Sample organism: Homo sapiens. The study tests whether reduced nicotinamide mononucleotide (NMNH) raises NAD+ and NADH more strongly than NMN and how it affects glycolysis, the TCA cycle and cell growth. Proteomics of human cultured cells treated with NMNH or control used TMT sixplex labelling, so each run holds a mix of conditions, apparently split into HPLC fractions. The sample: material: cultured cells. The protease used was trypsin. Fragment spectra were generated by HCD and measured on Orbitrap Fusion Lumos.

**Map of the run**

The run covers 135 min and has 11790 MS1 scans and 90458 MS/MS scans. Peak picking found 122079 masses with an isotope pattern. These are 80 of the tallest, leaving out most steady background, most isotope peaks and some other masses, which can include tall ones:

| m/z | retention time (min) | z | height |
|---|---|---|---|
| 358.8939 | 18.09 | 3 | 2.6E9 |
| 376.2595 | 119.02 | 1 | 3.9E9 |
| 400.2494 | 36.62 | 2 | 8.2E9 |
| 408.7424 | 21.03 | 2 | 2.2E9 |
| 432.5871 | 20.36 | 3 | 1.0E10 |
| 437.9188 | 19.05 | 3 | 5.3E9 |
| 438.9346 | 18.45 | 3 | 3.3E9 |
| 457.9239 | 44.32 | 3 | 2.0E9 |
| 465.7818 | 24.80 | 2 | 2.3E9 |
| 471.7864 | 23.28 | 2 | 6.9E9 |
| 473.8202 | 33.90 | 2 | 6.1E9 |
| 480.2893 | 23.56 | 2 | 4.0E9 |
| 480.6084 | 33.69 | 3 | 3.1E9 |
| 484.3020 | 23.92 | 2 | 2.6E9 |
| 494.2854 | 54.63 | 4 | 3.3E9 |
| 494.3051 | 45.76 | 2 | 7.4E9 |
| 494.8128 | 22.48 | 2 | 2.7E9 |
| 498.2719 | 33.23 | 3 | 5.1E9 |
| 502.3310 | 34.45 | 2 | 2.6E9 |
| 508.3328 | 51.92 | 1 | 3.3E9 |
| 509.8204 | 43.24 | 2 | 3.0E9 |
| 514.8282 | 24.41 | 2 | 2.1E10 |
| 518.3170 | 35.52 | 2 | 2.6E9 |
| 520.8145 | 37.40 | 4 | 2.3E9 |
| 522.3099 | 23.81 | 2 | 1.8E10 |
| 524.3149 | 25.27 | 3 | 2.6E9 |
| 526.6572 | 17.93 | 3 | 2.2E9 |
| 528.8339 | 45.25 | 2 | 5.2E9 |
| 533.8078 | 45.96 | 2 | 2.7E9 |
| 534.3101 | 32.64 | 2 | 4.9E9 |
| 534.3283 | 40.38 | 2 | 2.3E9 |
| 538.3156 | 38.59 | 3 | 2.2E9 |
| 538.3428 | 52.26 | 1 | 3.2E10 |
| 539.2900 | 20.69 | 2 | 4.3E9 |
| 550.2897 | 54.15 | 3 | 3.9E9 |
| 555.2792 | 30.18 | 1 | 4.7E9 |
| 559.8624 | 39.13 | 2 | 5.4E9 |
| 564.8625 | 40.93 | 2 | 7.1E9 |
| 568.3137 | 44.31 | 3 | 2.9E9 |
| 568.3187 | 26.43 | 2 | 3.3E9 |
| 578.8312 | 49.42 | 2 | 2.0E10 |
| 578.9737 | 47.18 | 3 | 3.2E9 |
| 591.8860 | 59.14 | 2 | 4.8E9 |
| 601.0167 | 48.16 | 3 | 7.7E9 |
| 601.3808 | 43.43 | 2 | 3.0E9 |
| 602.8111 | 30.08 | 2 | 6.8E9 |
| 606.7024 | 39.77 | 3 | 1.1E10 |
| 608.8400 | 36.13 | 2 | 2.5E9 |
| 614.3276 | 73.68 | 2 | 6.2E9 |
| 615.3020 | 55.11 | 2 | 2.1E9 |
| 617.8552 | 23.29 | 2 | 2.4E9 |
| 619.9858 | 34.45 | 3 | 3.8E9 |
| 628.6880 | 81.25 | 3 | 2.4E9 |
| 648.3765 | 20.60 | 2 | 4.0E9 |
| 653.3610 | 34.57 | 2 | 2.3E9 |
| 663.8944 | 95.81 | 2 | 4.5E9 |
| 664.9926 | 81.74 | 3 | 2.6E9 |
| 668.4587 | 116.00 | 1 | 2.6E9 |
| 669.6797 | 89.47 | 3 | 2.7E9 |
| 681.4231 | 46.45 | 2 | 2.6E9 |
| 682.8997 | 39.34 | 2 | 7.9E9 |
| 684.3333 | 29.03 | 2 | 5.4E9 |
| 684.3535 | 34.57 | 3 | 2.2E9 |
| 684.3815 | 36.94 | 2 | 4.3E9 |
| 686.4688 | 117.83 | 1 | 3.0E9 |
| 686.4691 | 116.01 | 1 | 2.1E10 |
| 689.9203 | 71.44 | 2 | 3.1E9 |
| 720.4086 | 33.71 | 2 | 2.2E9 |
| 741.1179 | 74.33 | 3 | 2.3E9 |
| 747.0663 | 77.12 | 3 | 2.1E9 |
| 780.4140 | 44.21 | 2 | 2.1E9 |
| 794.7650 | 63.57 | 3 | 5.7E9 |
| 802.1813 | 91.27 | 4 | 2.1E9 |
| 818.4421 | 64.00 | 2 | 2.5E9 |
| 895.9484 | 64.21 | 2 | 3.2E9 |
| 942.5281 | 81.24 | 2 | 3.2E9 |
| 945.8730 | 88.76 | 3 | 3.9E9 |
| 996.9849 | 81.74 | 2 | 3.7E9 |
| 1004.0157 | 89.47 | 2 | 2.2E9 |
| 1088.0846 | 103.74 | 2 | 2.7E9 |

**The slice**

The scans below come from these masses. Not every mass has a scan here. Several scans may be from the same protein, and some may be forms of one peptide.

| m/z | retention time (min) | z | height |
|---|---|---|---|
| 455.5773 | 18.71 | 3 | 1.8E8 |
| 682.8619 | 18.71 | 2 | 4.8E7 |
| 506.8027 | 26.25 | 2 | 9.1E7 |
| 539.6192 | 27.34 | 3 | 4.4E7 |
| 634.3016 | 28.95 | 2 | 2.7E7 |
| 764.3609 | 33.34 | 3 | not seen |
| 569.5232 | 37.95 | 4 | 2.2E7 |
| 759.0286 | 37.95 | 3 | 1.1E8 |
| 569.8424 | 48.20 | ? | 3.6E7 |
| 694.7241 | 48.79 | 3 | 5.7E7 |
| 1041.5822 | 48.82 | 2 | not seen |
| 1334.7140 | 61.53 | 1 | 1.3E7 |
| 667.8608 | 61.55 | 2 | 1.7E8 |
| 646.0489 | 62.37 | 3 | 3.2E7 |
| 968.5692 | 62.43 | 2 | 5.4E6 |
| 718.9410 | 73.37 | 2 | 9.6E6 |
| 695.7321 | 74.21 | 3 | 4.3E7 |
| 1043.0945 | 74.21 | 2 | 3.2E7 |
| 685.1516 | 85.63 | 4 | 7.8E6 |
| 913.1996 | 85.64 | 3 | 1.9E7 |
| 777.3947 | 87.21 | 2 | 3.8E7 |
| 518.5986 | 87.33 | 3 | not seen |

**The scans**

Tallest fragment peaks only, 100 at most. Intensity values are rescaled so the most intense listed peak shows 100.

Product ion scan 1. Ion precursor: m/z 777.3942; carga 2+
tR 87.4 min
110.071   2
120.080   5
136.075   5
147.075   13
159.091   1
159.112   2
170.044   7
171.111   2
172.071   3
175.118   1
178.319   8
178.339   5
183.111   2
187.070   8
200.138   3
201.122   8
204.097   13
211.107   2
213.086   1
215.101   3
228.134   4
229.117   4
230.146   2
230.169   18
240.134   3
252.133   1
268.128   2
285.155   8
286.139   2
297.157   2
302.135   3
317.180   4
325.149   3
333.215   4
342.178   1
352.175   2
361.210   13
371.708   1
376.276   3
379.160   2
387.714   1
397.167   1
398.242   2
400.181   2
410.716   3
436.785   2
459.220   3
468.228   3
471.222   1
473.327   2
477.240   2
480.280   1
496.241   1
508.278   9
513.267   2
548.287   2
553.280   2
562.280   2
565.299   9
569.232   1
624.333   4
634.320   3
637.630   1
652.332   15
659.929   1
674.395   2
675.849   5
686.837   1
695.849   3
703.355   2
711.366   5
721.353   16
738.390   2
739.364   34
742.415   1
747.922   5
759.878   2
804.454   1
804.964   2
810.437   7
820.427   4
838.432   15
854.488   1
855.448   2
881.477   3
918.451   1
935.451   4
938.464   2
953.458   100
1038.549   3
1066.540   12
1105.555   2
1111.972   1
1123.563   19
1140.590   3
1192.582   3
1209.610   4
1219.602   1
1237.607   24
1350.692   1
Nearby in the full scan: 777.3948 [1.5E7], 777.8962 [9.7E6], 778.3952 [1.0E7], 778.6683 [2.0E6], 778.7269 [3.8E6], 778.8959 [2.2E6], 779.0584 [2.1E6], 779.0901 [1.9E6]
Candidate: [+229.1629]-MFGSSVDLGNLGQ (99%)
Protein: cAMP-dependent protein kinase type II-alpha regulatory subunit (PRKAR2A, P13861)
Peak labels:
mz,ion
120.08,F immonium
147.08,y1
171.11,internal-LG
172.07,internal-GN
187.07,y2-NH3
200.14,internal-NL-CO
201.12,internal-DL-CO
204.10,y2
215.10,internal-VD
228.13,internal-NL
229.12,internal-DL
230.17,tag ion
285.16,internal-LGN
286.14,internal-DLG
302.14,internal-SVD
317.18,y3
333.22,a1
342.18,internal-GNLG
361.21,b1
379.16,internal-FGSS
398.24,internal-LGNL
400.18,internal-DLGN
471.22,y5-NH3
480.28,a2
508.28,b2
565.30,b3
624.33,a4
634.32,b4-H2O
652.33,b4
711.37,a5
721.35,b5-H2O
739.36,b5
810.44,a6
820.43,b6-H2O
838.43,b6
935.45,b7-H2O
953.46,b7
1038.55,a8
1066.54,b8
1105.56,b9-H2O
1123.56,b9
1209.61,a10
1219.60,b10-H2O
1237.61,b10
1350.69,b11

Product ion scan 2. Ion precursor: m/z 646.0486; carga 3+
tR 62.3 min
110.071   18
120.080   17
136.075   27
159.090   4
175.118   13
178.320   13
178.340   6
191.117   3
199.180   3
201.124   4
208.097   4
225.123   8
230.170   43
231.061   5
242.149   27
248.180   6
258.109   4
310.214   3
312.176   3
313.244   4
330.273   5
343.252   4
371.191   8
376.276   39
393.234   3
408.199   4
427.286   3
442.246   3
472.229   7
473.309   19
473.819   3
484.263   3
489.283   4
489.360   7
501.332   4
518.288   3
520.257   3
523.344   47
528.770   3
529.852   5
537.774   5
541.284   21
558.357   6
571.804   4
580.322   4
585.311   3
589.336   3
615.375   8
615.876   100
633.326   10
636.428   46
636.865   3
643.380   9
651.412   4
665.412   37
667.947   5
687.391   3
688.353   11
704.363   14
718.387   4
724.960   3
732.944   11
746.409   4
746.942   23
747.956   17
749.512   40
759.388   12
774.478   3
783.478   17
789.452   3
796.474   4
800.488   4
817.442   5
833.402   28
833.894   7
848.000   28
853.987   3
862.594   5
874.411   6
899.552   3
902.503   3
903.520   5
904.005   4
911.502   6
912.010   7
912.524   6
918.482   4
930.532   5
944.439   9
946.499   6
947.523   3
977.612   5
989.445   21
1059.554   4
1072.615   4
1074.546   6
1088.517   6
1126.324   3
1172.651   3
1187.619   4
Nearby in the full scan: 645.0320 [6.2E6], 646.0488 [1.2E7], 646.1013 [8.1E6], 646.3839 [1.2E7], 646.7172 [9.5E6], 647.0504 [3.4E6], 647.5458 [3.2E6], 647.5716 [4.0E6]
Candidate: LQEAC[+57.0215]K[+229.1629]DILLFK[+229.1629] (99%)
Protein: cAMP-dependent protein kinase type II-alpha regulatory subunit (PRKAR2A, P13861) (or a close relative)
Peak labels:
mz,ion
120.08,F immonium
225.12,b2-NH3
230.17,tag ion
242.15,b2
371.19,b3
376.28,y1
523.34,y2
528.77,b7-H2O 2+
537.77,b7 2+
585.31,b8-H2O 2+
589.34,internal-AC[+57.0215]K[+229.1629]
633.33,internal-C[+57.0215]K[+229.1629]D
636.43,y3
667.95,y7 2+
704.36,internal-AC[+57.0215]K[+229.1629]D
746.41,internal-C[+57.0215]K[+229.1629]DI
747.96,y8 2+
749.51,y4
774.48,y9-H2O 2+
783.48,y9 2+
848.00,y10 2+
862.59,y5
903.52,y11-NH3 2+
977.61,y6
1074.55,b7
1187.62,b8

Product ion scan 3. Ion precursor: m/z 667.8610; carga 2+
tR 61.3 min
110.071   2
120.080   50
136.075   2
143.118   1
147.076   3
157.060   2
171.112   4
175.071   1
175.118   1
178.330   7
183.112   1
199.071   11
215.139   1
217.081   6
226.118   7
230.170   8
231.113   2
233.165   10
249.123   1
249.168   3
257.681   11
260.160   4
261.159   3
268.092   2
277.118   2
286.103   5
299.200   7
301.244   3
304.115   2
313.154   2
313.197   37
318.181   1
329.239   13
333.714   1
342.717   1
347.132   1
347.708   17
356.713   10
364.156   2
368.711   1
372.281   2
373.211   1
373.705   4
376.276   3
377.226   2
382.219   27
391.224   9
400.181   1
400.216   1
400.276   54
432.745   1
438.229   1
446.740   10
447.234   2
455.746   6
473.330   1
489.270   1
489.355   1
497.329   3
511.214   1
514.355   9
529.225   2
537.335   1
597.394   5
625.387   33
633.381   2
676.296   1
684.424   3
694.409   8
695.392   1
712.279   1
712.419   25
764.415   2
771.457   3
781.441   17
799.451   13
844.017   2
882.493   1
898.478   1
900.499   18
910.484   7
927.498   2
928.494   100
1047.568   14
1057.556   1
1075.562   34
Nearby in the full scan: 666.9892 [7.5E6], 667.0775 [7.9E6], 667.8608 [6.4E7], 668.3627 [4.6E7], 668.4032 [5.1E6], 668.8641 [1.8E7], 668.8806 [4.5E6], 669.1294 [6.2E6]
Candidate: [+229.1629]-VAPQSSEFIGA (99%)
Protein: Epidermal growth factor receptor (EGFR, P00533)
Peak labels:
mz,ion
120.08,F immonium
143.12,internal-IG-CO
147.08,y2
157.06,internal-SS-H2O
171.11,internal-IG
175.07,internal-SS
199.07,internal-SE-H2O
217.08,internal-SE
226.12,internal-PQ
230.17,tag ion
233.17,internal-FI-CO
249.12,internal-EF-CO
260.16,y3
261.16,internal-FI
277.12,internal-EF
286.10,internal-SSE-H2O
301.24,a1
304.12,internal-SSE
318.18,internal-FIG
329.24,b1
372.28,a2
400.18,internal-PQSS
400.28,b2
497.33,b3
529.23,internal-PQSSE
597.39,a4
625.39,b4
676.30,internal-PQSSEF
684.42,a5
694.41,b5-H2O
695.39,b5-NH3
712.42,b5
771.46,a6
781.44,b6-H2O
799.45,b6
900.50,a7
910.48,b7-H2O
928.49,b7
1047.57,a8
1057.56,b8-H2O
1075.56,b8

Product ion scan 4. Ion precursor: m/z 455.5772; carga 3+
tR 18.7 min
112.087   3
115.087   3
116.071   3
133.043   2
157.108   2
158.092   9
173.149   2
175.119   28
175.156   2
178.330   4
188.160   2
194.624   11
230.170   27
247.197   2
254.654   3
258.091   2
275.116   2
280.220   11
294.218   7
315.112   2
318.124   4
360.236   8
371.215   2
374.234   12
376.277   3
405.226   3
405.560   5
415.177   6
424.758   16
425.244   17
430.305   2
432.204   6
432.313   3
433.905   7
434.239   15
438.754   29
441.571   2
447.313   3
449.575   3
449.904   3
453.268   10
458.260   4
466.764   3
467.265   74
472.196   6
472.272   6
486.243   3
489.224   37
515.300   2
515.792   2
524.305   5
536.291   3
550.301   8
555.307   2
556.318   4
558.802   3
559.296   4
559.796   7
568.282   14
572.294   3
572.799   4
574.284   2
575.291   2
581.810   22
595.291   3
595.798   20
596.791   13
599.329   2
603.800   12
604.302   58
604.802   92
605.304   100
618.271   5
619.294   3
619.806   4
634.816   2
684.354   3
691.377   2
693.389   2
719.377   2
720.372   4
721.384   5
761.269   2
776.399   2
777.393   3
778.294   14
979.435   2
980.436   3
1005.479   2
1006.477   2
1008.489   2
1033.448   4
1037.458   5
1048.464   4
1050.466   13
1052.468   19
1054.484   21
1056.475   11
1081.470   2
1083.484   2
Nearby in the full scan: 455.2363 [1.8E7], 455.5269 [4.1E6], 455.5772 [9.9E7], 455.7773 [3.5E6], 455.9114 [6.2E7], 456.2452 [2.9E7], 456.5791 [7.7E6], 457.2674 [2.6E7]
Candidate: [+229.1629]-K[+229.1629]C[+57.0215]EGPC[+57.0215]R (99%)
Protein: Epidermal growth factor receptor (EGFR, P00533)
Peak labels:
mz,ion
112.09,R-NH3 immonium
133.04,C(cam) immonium
157.11,y1-H2O
158.09,y1-NH3
175.12,y1
230.17,tag ion
294.22,b1 2+
315.11,internal-GPC[+57.0215]
318.12,y2-NH3
374.23,b2 2+
415.18,y3-NH3
432.20,y3
438.75,b3 2+
449.58,p-H2O 3+
449.90,p-NH3 3+
458.26,b4-H2O 2+
467.27,b4 2+
472.20,y4-NH3
489.22,y4
515.79,b5 2+
618.27,y5
761.27,y6-NH3
778.29,y6

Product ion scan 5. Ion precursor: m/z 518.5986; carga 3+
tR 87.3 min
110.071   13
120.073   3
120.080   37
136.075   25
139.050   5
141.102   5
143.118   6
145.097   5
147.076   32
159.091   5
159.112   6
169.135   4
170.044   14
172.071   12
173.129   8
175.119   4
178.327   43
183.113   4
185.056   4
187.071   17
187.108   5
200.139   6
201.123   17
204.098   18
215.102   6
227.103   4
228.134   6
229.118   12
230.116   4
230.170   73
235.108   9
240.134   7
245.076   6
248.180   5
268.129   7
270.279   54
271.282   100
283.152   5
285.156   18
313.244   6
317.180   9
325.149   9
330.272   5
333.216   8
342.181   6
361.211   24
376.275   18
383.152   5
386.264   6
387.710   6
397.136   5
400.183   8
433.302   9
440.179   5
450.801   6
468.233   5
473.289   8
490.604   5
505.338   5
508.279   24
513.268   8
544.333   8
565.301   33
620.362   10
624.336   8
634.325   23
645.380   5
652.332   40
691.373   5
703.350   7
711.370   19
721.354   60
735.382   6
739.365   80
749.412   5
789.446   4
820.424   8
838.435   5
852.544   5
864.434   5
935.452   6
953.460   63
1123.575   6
The same neutral mass as scan 1, at another charge and at about the same time. Recurring here: scan 1's b4, b5, b6, b7, b9, y1, y2 and y3.
Candidate: [+229.1629]-MFGSSVDLGNLGQ (99%)
Protein: cAMP-dependent protein kinase type II-alpha regulatory subunit (PRKAR2A, P13861)
Peak labels:
mz,ion
120.08,F immonium
147.08,y1
159.11,internal-SV-CO
172.07,internal-GN
187.07,y2-NH3
187.11,internal-SV
200.14,internal-NL-CO
201.12,internal-DL-CO
204.10,y2
215.10,internal-VD
228.13,internal-NL
229.12,internal-DL
230.17,tag ion
285.16,internal-LGN
317.18,y3
333.22,a1
361.21,b1
400.18,internal-DLGN
508.28,b2
565.30,b3
624.34,a4
634.33,b4-H2O
652.33,b4
711.37,a5
721.35,b5-H2O
739.37,b5
820.42,b6-H2O
838.44,b6
935.45,b7-H2O
953.46,b7
1123.58,b9

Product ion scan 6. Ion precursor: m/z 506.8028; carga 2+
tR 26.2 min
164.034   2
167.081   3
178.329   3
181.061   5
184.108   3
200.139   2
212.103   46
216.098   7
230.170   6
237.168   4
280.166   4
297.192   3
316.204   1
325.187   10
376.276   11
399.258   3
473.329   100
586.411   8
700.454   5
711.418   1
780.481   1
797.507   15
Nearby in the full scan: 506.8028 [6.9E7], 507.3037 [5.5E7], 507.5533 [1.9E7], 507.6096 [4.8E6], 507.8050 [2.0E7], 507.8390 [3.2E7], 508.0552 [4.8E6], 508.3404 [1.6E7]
Candidate: SQPNIPK[+229.1629] (99%)
Protein: 7-dehydrocholesterol reductase (DHCR7, Q9UBM7)
Peak labels:
mz,ion
184.11,internal-PN-CO
212.10,internal-PN
216.10,b2
230.17,tag ion
325.19,internal-PNI
376.28,y1
399.26,y5 2+
473.33,y2
586.41,y3
700.45,y4
780.48,y5-NH3
797.51,y5

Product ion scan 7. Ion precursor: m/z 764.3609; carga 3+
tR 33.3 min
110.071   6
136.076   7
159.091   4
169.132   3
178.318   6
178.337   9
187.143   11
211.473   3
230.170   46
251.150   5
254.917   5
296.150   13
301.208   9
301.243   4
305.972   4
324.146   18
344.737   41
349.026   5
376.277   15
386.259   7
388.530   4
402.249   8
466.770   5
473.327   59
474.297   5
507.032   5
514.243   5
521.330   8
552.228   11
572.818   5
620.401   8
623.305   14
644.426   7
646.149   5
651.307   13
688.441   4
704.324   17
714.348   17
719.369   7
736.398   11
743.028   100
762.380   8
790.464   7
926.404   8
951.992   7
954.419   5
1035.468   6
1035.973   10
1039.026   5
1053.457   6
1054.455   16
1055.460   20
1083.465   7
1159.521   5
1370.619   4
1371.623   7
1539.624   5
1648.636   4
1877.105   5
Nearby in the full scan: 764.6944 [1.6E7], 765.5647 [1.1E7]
Candidate: [+229.1629]-AC[+57.0215]GADSYEM[+15.9949]EEDGVRK[+229.1629] (99%)
Protein: Epidermal growth factor receptor (EGFR, P00533)
Peak labels:
mz,ion
136.08,Y immonium
230.17,tag ion
301.21,b1
344.74,y4 2+
376.28,y1
402.25,y5 2+
466.77,y6 2+
704.32,b5
743.03,p-CH4SO 3+
954.42,b7
1055.46,a8
1083.47,b8

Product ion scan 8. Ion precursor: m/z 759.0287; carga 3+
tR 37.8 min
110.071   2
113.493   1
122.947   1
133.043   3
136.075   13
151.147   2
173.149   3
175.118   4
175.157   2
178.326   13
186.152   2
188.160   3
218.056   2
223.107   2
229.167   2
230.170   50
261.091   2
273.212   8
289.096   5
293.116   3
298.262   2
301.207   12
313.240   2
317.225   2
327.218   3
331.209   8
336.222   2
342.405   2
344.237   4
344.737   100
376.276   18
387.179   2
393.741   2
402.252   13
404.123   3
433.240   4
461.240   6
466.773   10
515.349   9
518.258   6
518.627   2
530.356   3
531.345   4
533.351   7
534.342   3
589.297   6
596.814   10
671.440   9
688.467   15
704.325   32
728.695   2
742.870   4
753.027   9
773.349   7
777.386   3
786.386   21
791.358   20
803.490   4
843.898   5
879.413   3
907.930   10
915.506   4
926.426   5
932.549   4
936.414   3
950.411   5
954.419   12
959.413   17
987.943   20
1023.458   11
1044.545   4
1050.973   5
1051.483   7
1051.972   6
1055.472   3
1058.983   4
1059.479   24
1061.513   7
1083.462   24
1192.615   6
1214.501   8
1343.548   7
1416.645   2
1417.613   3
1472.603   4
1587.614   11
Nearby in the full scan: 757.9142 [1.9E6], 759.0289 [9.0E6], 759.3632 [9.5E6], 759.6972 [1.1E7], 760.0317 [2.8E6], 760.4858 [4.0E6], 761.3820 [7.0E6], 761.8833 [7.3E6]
Compared with scan 7, the neutral mass is about 16.00 Da lighter. Recurring here: that scan's b1, b5, b7, b8, y1, y4 2+, y5 2+ and y6 2+.
Candidate: [+229.1629]-AC[+57.0215]GADSYEMEEDGVRK[+229.1629] (99%)
Protein: Epidermal growth factor receptor (EGFR, P00533)
Peak labels:
mz,ion
133.04,C(cam) immonium
136.08,Y immonium
230.17,tag ion
261.09,internal-EM
273.21,a1
289.10,internal-C[+57.0215]GA
293.12,internal-YE
301.21,b1
336.22,y4-NH3 2+
344.74,y4 2+
376.28,y1
393.74,y5-NH3 2+
402.25,y5 2+
404.12,internal-C[+57.0215]GAD
433.24,a2
461.24,b2
466.77,y6 2+
515.35,y2-NH3
518.26,b3
589.30,b4
596.81,y8 2+
671.44,y4-NH3
688.47,y4
704.33,b5
742.87,y10 2+
753.03,p-H2O 3+
773.35,b6-H2O
777.39,y11-H2O 2+
786.39,y11 2+
791.36,b6
803.49,y5
843.90,y12 2+
879.41,y13 2+
907.93,y14 2+
915.51,y6-NH3
926.43,a7
932.55,y6
936.41,b7-H2O
950.41,b15 2+
954.42,b7
987.94,y15 2+
1044.55,y7-NH3
1055.47,a8
1083.46,b8
1192.62,y8
1214.50,b9
1343.55,b10
1472.60,b11
1587.61,b12

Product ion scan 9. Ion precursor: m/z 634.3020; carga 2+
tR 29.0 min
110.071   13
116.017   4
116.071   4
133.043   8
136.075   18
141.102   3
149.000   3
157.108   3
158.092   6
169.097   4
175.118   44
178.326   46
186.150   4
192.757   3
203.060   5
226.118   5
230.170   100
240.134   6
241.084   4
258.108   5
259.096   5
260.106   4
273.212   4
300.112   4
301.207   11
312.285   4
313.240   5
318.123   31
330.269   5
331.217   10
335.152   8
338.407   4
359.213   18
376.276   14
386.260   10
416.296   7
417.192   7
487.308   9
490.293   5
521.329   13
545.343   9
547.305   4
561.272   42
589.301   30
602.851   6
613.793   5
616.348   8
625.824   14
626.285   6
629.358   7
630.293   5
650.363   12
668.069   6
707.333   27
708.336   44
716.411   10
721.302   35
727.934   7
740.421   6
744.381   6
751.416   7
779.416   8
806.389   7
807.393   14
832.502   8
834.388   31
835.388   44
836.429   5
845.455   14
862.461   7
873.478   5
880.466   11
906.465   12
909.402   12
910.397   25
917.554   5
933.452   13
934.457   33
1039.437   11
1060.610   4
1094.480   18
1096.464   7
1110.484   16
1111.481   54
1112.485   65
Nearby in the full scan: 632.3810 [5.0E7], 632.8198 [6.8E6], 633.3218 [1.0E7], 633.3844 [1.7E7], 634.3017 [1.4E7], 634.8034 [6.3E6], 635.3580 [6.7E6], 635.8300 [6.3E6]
Candidate: [+229.1629]-ESDC[+57.0215]LVC[+57.0215]R (99%)
Protein: Epidermal growth factor receptor (EGFR, P00533)
Peak labels:
mz,ion
133.04,C(cam) immonium
157.11,y1-H2O
158.09,y1-NH3
175.12,y1
230.17,tag ion
318.12,y2-NH3
331.22,a1
335.15,y2
359.21,b1
417.19,y3-NH3
547.31,y4
561.27,b3
707.33,y5
721.30,b4
806.39,a5
834.39,b5
909.40,y7
933.45,b6

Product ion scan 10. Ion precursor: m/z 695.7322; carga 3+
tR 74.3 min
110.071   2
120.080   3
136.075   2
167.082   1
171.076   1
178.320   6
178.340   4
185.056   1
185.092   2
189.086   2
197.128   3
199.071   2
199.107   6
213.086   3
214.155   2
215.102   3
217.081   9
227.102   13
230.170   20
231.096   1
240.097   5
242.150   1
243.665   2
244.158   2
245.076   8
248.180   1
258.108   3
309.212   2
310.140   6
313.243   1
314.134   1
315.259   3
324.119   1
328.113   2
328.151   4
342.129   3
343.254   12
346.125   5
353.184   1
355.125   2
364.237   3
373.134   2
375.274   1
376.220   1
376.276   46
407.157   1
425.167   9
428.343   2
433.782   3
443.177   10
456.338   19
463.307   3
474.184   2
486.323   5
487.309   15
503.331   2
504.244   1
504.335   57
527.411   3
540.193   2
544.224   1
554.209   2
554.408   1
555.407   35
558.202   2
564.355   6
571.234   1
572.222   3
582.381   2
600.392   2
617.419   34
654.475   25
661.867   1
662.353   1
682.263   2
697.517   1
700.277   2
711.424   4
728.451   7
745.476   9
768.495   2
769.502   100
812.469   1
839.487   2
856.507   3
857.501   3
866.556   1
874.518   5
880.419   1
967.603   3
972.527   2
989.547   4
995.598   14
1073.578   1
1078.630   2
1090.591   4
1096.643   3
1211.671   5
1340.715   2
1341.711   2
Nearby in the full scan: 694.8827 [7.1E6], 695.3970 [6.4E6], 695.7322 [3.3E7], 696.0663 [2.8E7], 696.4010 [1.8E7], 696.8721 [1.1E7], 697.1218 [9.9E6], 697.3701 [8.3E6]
Candidate: [+229.1629]-LLVVDPETDEQLQK[+229.1629] (99%)
Protein: Na(+)/H(+) exchange regulatory cofactor NHE-RF1 (NHERF1, O14745)
Peak labels:
mz,ion
185.09,internal-DP-CO
189.09,internal-TD-CO
199.07,internal-TD-H2O
199.11,internal-PE-CO
213.09,internal-DP
214.16,internal-QL-CO
215.10,internal-VD
217.08,internal-TD
227.10,internal-PE
230.17,tag ion
231.10,internal-ET
240.10,internal-EQ-H2O
242.15,internal-QL
244.16,y2-NH3 2+
245.08,internal-DE
258.11,internal-EQ
309.21,y3 2+
310.14,internal-PET-H2O
315.26,a1
324.12,internal-DPE-H2O
328.11,internal-ETD-H2O
328.15,internal-PET
342.13,internal-DPE
343.25,b1
346.13,internal-ETD
355.13,internal-DEQ-H2O
373.13,internal-DEQ
376.28,y1
428.34,a2
443.18,internal-DPET
456.34,b2
474.18,internal-TDEQ
486.32,y2-H2O
487.31,y2-NH3
504.34,y2
527.41,a3
555.41,b3
572.22,internal-PETDE
600.39,y3-NH3
617.42,y3
654.48,b4
700.28,internal-PETDEQ
728.45,y4-NH3
745.48,y4
769.50,b5
856.51,y5-H2O
857.50,y5-NH3
866.56,b6
874.52,y5
967.60,a7
972.53,y6-NH3
989.55,y6
995.60,b7
1073.58,y7-NH3
1078.63,b8-H2O
1090.59,y7
1096.64,b8
1211.67,b9
1340.72,b10
1341.71,b10 iso1

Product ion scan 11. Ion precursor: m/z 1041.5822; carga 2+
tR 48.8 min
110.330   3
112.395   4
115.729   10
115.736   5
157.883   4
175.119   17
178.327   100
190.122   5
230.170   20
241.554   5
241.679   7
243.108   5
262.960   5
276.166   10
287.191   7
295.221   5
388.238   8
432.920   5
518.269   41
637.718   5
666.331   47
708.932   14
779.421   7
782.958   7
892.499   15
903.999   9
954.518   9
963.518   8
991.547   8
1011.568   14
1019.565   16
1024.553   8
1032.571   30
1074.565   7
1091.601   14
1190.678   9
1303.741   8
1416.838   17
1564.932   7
Candidate: [+229.1629]-GTYDILVTK[+229.1629]DNQTR (99%)
Protein: cAMP-dependent protein kinase type II-alpha regulatory subunit (PRKAR2A, P13861)
Peak labels:
mz,ion
175.12,y1
230.17,tag ion
243.11,internal-NQ
276.17,y2
287.19,b1
388.24,b2
518.27,y4
666.33,b4
708.93,y10 2+
779.42,b5
782.96,b10 2+
892.50,b6
904.00,b12 2+
954.52,b13 2+
991.55,b7
1032.57,p-H2O 2+
1074.57,y7-NH3
1091.60,y7
1190.68,y8
1303.74,y9
1416.84,y10

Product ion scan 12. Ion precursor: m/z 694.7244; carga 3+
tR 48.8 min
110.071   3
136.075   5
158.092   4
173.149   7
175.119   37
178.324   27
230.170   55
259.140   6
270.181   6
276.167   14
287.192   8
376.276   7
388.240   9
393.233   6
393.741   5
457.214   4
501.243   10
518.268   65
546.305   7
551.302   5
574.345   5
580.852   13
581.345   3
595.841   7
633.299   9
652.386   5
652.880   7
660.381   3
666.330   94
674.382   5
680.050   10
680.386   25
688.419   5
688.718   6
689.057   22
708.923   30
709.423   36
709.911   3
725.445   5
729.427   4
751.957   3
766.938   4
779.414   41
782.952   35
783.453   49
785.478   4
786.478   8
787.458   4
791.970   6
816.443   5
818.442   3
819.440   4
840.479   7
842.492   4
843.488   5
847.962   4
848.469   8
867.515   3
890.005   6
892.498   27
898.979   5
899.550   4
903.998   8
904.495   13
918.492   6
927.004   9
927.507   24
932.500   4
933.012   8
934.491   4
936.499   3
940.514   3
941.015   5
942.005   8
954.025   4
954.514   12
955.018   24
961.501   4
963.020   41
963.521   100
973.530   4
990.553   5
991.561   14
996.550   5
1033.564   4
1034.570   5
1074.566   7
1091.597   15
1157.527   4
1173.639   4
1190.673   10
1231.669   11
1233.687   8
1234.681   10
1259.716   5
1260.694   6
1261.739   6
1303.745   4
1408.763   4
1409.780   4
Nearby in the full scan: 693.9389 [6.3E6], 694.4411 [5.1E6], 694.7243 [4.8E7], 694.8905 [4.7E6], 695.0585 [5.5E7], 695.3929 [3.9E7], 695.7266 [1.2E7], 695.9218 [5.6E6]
Same neutral mass as scan 11, at another charge and at about the same time. Recurring here: that scan's b13 2+, y1, y2, y4, y7, y8, y9 and y10 2+.
Candidate: [+229.1629]-GTYDILVTK[+229.1629]DNQTR (99%)
Protein: cAMP-dependent protein kinase type II-alpha regulatory subunit (PRKAR2A, P13861)
Peak labels:
mz,ion
136.08,Y immonium
158.09,y1-NH3
175.12,y1
230.17,tag ion
259.14,y2-NH3
276.17,y2
287.19,b1
388.24,b2
501.24,y4-NH3
518.27,y4
546.31,y7 2+
551.30,b3
595.84,y8 2+
633.30,y5
652.39,y9 2+
666.33,b4
688.72,p-H2O 3+
689.06,p-NH3 3+
708.92,y10 2+
709.42,y10 2+ iso1
725.45,b9 2+
779.41,b5
782.95,b10 2+
783.45,b10 2+ iso1
847.96,y12 2+
848.47,y12 2+ iso1
892.50,b6
904.00,b12 2+
904.50,b12 2+ iso1
954.51,b13 2+
955.02,b13 2+ iso1
973.53,y6-NH3
990.55,y6
991.56,b7
1074.57,y7-NH3
1091.60,y7
1173.64,y8-NH3
1190.67,y8
1303.75,y9

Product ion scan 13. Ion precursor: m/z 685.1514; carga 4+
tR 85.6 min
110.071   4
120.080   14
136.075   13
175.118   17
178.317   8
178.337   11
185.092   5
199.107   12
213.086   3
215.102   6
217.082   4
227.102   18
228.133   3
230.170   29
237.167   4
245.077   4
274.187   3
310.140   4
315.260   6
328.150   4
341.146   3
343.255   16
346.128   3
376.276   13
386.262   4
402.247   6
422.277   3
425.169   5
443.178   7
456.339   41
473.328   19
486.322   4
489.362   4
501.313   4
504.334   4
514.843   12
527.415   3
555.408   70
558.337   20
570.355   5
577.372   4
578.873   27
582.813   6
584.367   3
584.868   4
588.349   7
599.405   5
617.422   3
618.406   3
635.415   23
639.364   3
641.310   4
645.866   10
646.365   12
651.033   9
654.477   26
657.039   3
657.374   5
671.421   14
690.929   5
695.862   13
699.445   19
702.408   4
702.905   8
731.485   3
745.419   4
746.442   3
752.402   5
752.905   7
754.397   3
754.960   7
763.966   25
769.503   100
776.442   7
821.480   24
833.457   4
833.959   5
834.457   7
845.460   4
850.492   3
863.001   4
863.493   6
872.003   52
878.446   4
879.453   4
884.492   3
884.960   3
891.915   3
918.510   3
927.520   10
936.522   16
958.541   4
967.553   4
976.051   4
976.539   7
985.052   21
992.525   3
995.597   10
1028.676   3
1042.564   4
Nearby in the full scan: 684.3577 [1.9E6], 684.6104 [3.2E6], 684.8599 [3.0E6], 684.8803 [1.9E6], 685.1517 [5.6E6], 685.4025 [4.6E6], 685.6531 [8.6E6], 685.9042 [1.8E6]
Against scan 10, the neutral mass is about 652.40 Da heavier. The peaks in common include scan 10's b1, b2, b3, b4, b5 and b7. Shifted by that mass, divided by the ion's charge: scan 10's y1 to 1028.68 (y7 here), y3 2+ to 635.42 (y9 2+ here).
Candidate: [+229.1629]-LLVVDPETDEQLQK[+229.1629]LGVQVR (99%)
Protein: Na(+)/H(+) exchange regulatory cofactor NHE-RF1 (NHERF1, O14745)
Peak labels:
mz,ion
175.12,y1
185.09,internal-DP-CO
199.11,internal-PE-CO
213.09,internal-DP
215.10,internal-VD
217.08,internal-TD
227.10,internal-PE
228.13,internal-VQ
230.17,tag ion
245.08,internal-DE
274.19,y2
310.14,internal-PET-H2O
315.26,a1
328.15,internal-PET
343.26,b1
346.13,internal-ETD
402.25,y3
443.18,internal-DPET
456.34,b2
486.32,internal-QK[+229.1629]
501.31,y4
514.84,y7 2+
527.42,a3
555.41,b3
558.34,y5
570.36,y8-NH3 2+
578.87,y8 2+
599.41,internal-LQK[+229.1629]
635.42,y9 2+
654.48,b4
657.04,y15 3+
657.37,y15 3+ iso1
671.42,y6
690.93,y10-NH3 2+
699.45,y10 2+
754.96,y11-H2O 2+
763.97,y11 2+
769.50,b5
821.48,y12 2+
863.00,y13-H2O 2+
863.49,y13-NH3 2+
872.00,y13 2+
927.52,y14-H2O 2+
936.52,y14 2+
976.05,y15-H2O 2+
976.54,y15-NH3 2+
985.05,y15 2+
995.60,b7
1028.68,y7
1042.56,y16 2+

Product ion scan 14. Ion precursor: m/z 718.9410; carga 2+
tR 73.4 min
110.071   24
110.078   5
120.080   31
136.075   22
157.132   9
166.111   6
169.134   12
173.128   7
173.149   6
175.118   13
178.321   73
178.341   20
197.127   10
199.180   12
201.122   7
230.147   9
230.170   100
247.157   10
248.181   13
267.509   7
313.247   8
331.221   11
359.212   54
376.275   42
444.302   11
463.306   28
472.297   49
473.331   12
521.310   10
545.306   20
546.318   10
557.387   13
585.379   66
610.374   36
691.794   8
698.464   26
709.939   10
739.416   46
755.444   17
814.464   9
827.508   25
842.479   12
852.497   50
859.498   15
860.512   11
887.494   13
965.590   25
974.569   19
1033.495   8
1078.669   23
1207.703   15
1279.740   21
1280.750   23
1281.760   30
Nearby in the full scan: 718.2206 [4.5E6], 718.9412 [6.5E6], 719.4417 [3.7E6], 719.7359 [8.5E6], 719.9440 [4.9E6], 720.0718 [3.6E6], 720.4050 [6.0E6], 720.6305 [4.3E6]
Candidate: [+229.1629]-ELIIEFSK[+229.1629] (99%)
Protein: Epidermal growth factor receptor (EGFR, P00533)
Peak labels:
mz,ion
120.08,F immonium
230.17,tag ion
331.22,a1
359.21,b1
376.28,y1
444.30,a2
463.31,y2
472.30,b2
557.39,a3
585.38,b3
610.37,y3
698.46,b4
709.94,p-H2O 2+
739.42,y4
827.51,b5
852.50,y5
965.59,y6
974.57,b6
1078.67,y7

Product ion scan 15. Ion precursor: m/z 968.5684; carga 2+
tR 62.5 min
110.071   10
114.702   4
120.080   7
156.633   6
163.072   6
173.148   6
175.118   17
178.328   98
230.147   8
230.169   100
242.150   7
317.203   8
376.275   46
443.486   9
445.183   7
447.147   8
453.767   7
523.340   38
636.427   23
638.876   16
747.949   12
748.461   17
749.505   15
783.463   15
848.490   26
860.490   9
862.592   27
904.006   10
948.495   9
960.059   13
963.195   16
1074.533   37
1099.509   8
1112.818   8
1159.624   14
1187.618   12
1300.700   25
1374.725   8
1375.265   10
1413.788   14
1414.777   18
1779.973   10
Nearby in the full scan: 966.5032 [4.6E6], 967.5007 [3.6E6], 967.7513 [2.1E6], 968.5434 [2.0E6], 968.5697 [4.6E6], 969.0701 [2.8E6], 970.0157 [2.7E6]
Same neutral mass as scan 2, in a different charge state and at about the same time. Shared peaks include that scan's b8, y1, y2, y3, y4, y5, y8 2+ and y9 2+.
Candidate: LQEAC[+57.0215]K[+229.1629]DILLFK[+229.1629] (99%)
Protein: cAMP-dependent protein kinase type II-alpha regulatory subunit (PRKAR2A, P13861) (or a close relative)
Peak labels:
mz,ion
120.08,F immonium
230.17,tag ion
242.15,b2
376.28,y1
523.34,y2
636.43,y3
747.95,y8 2+
749.51,y4
783.46,y9 2+
862.59,y5
960.06,p-NH3 2+
1074.53,b7
1159.62,a8
1187.62,b8
1300.70,b9
1413.79,b10

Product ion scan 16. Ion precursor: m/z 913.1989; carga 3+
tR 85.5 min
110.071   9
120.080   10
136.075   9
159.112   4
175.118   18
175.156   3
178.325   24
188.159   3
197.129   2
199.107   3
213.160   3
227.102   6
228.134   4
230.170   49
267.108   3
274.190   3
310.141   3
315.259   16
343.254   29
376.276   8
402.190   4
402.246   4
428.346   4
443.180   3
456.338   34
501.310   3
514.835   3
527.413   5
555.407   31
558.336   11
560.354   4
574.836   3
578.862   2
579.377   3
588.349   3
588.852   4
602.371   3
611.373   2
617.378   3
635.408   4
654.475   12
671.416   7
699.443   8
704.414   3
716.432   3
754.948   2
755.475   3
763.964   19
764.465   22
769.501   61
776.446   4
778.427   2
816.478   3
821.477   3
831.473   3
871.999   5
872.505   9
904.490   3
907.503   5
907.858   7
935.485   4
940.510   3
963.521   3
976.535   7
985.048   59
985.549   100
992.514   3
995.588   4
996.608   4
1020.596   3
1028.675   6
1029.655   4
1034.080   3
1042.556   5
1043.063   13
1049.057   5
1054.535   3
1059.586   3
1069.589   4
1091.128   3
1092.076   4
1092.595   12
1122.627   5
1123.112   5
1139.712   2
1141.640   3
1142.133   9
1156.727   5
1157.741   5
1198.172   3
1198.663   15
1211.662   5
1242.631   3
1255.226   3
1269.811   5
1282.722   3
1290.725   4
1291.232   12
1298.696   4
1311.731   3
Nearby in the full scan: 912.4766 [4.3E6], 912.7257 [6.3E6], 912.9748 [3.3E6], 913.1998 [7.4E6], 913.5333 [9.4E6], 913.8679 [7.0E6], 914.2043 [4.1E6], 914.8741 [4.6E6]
The same neutral mass as scan 13, at another charge and at about the same time. The peaks in common include that scan's y8 2+, y9 2+, y10 2+, y11 2+, y12 2+, y13 2+, y15 2+ and y16 2+.
Candidate: [+229.1629]-LLVVDPETDEQLQK[+229.1629]LGVQVR (99%)
Protein: Na(+)/H(+) exchange regulatory cofactor NHE-RF1 (NHERF1, O14745)
Peak labels:
mz,ion
175.12,y1
199.11,internal-PE-CO
213.16,internal-LV
227.10,internal-PE
228.13,internal-VQ
230.17,tag ion
274.19,y2
315.26,a1
343.25,b1
402.25,y3
428.35,a2
443.18,internal-DPET
456.34,b2
501.31,y4
514.84,y7 2+
527.41,a3
555.41,b3
558.34,y5
578.86,y8 2+
635.41,y9 2+
654.48,b4
671.42,y6
699.44,y10 2+
754.95,y11-H2O 2+
763.96,y11 2+
764.47,y11 2+ iso1
769.50,b5
821.48,y12 2+
872.00,y13 2+
872.51,y13 2+ iso1
976.54,y15-NH3 2+
985.05,y15 2+
985.55,y15 2+ iso1
995.59,b7
1028.68,y7
1034.08,b14 2+
1042.56,y16 2+
1092.08,y17 2+
1139.71,y8-NH3
1141.64,y18 2+
1156.73,y8
1198.17,y19 2+
1211.66,b9
1269.81,y9

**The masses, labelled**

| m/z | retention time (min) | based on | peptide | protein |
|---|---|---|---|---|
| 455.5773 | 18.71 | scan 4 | [+229.1629]-K[+229.1629]C[+57.0215]EGPC[+57.0215]R | EGFR |
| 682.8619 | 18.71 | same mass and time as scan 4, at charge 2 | [+229.1629]-K[+229.1629]C[+57.0215]EGPC[+57.0215]R | EGFR |
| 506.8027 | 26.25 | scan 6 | SQPNIPK[+229.1629] | DHCR7 |
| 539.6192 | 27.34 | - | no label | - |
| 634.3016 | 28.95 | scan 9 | [+229.1629]-ESDC[+57.0215]LVC[+57.0215]R | EGFR |
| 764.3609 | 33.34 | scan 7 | [+229.1629]-AC[+57.0215]GADSYEM[+15.9949]EEDGVRK[+229.1629] | EGFR |
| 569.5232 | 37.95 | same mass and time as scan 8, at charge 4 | [+229.1629]-AC[+57.0215]GADSYEMEEDGVRK[+229.1629] | EGFR |
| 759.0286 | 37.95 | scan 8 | [+229.1629]-AC[+57.0215]GADSYEMEEDGVRK[+229.1629] | EGFR |
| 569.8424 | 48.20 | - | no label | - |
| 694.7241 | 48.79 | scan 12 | [+229.1629]-GTYDILVTK[+229.1629]DNQTR | PRKAR2A |
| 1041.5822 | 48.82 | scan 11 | [+229.1629]-GTYDILVTK[+229.1629]DNQTR | PRKAR2A |
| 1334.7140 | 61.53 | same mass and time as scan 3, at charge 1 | [+229.1629]-VAPQSSEFIGA | EGFR |
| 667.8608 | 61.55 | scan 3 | [+229.1629]-VAPQSSEFIGA | EGFR |
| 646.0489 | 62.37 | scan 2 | LQEAC[+57.0215]K[+229.1629]DILLFK[+229.1629] | PRKAR2A (or a close relative) |
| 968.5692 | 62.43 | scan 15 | LQEAC[+57.0215]K[+229.1629]DILLFK[+229.1629] | PRKAR2A (or a close relative) |
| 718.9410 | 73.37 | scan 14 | [+229.1629]-ELIIEFSK[+229.1629] | EGFR |
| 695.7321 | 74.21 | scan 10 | [+229.1629]-LLVVDPETDEQLQK[+229.1629] | NHERF1 |
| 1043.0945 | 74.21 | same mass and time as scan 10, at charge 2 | [+229.1629]-LLVVDPETDEQLQK[+229.1629] | NHERF1 |
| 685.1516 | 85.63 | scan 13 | [+229.1629]-LLVVDPETDEQLQK[+229.1629]LGVQVR | NHERF1 |
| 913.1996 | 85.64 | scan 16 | [+229.1629]-LLVVDPETDEQLQK[+229.1629]LGVQVR | NHERF1 |
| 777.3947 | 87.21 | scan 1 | [+229.1629]-MFGSSVDLGNLGQ | PRKAR2A |
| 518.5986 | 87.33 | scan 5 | [+229.1629]-MFGSSVDLGNLGQ | PRKAR2A |

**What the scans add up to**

- Scans 1, 2, 5, 11, 12 and 15: 3 peptides of cAMP-dependent protein kinase type II-alpha regulatory subunit (PRKAR2A, P13861). These scans cover residues 130-141, 182-195 and 392-404 of its 404 residues. 1 of the peptides could also come from a close relative.
- Scans 3, 4, 7, 8, 9 and 14: 5 peptides of Epidermal growth factor receptor (EGFR, P00533). These scans cover residues 245-252, 310-325, 328-334, 963-970 and 1200-1210 of its 1210 residues.
- Scans 10, 13 and 16: 2 peptides of Na(+)/H(+) exchange regulatory cofactor NHE-RF1 (NHERF1, O14745). These scans cover residues 88-107 of its 358 residues.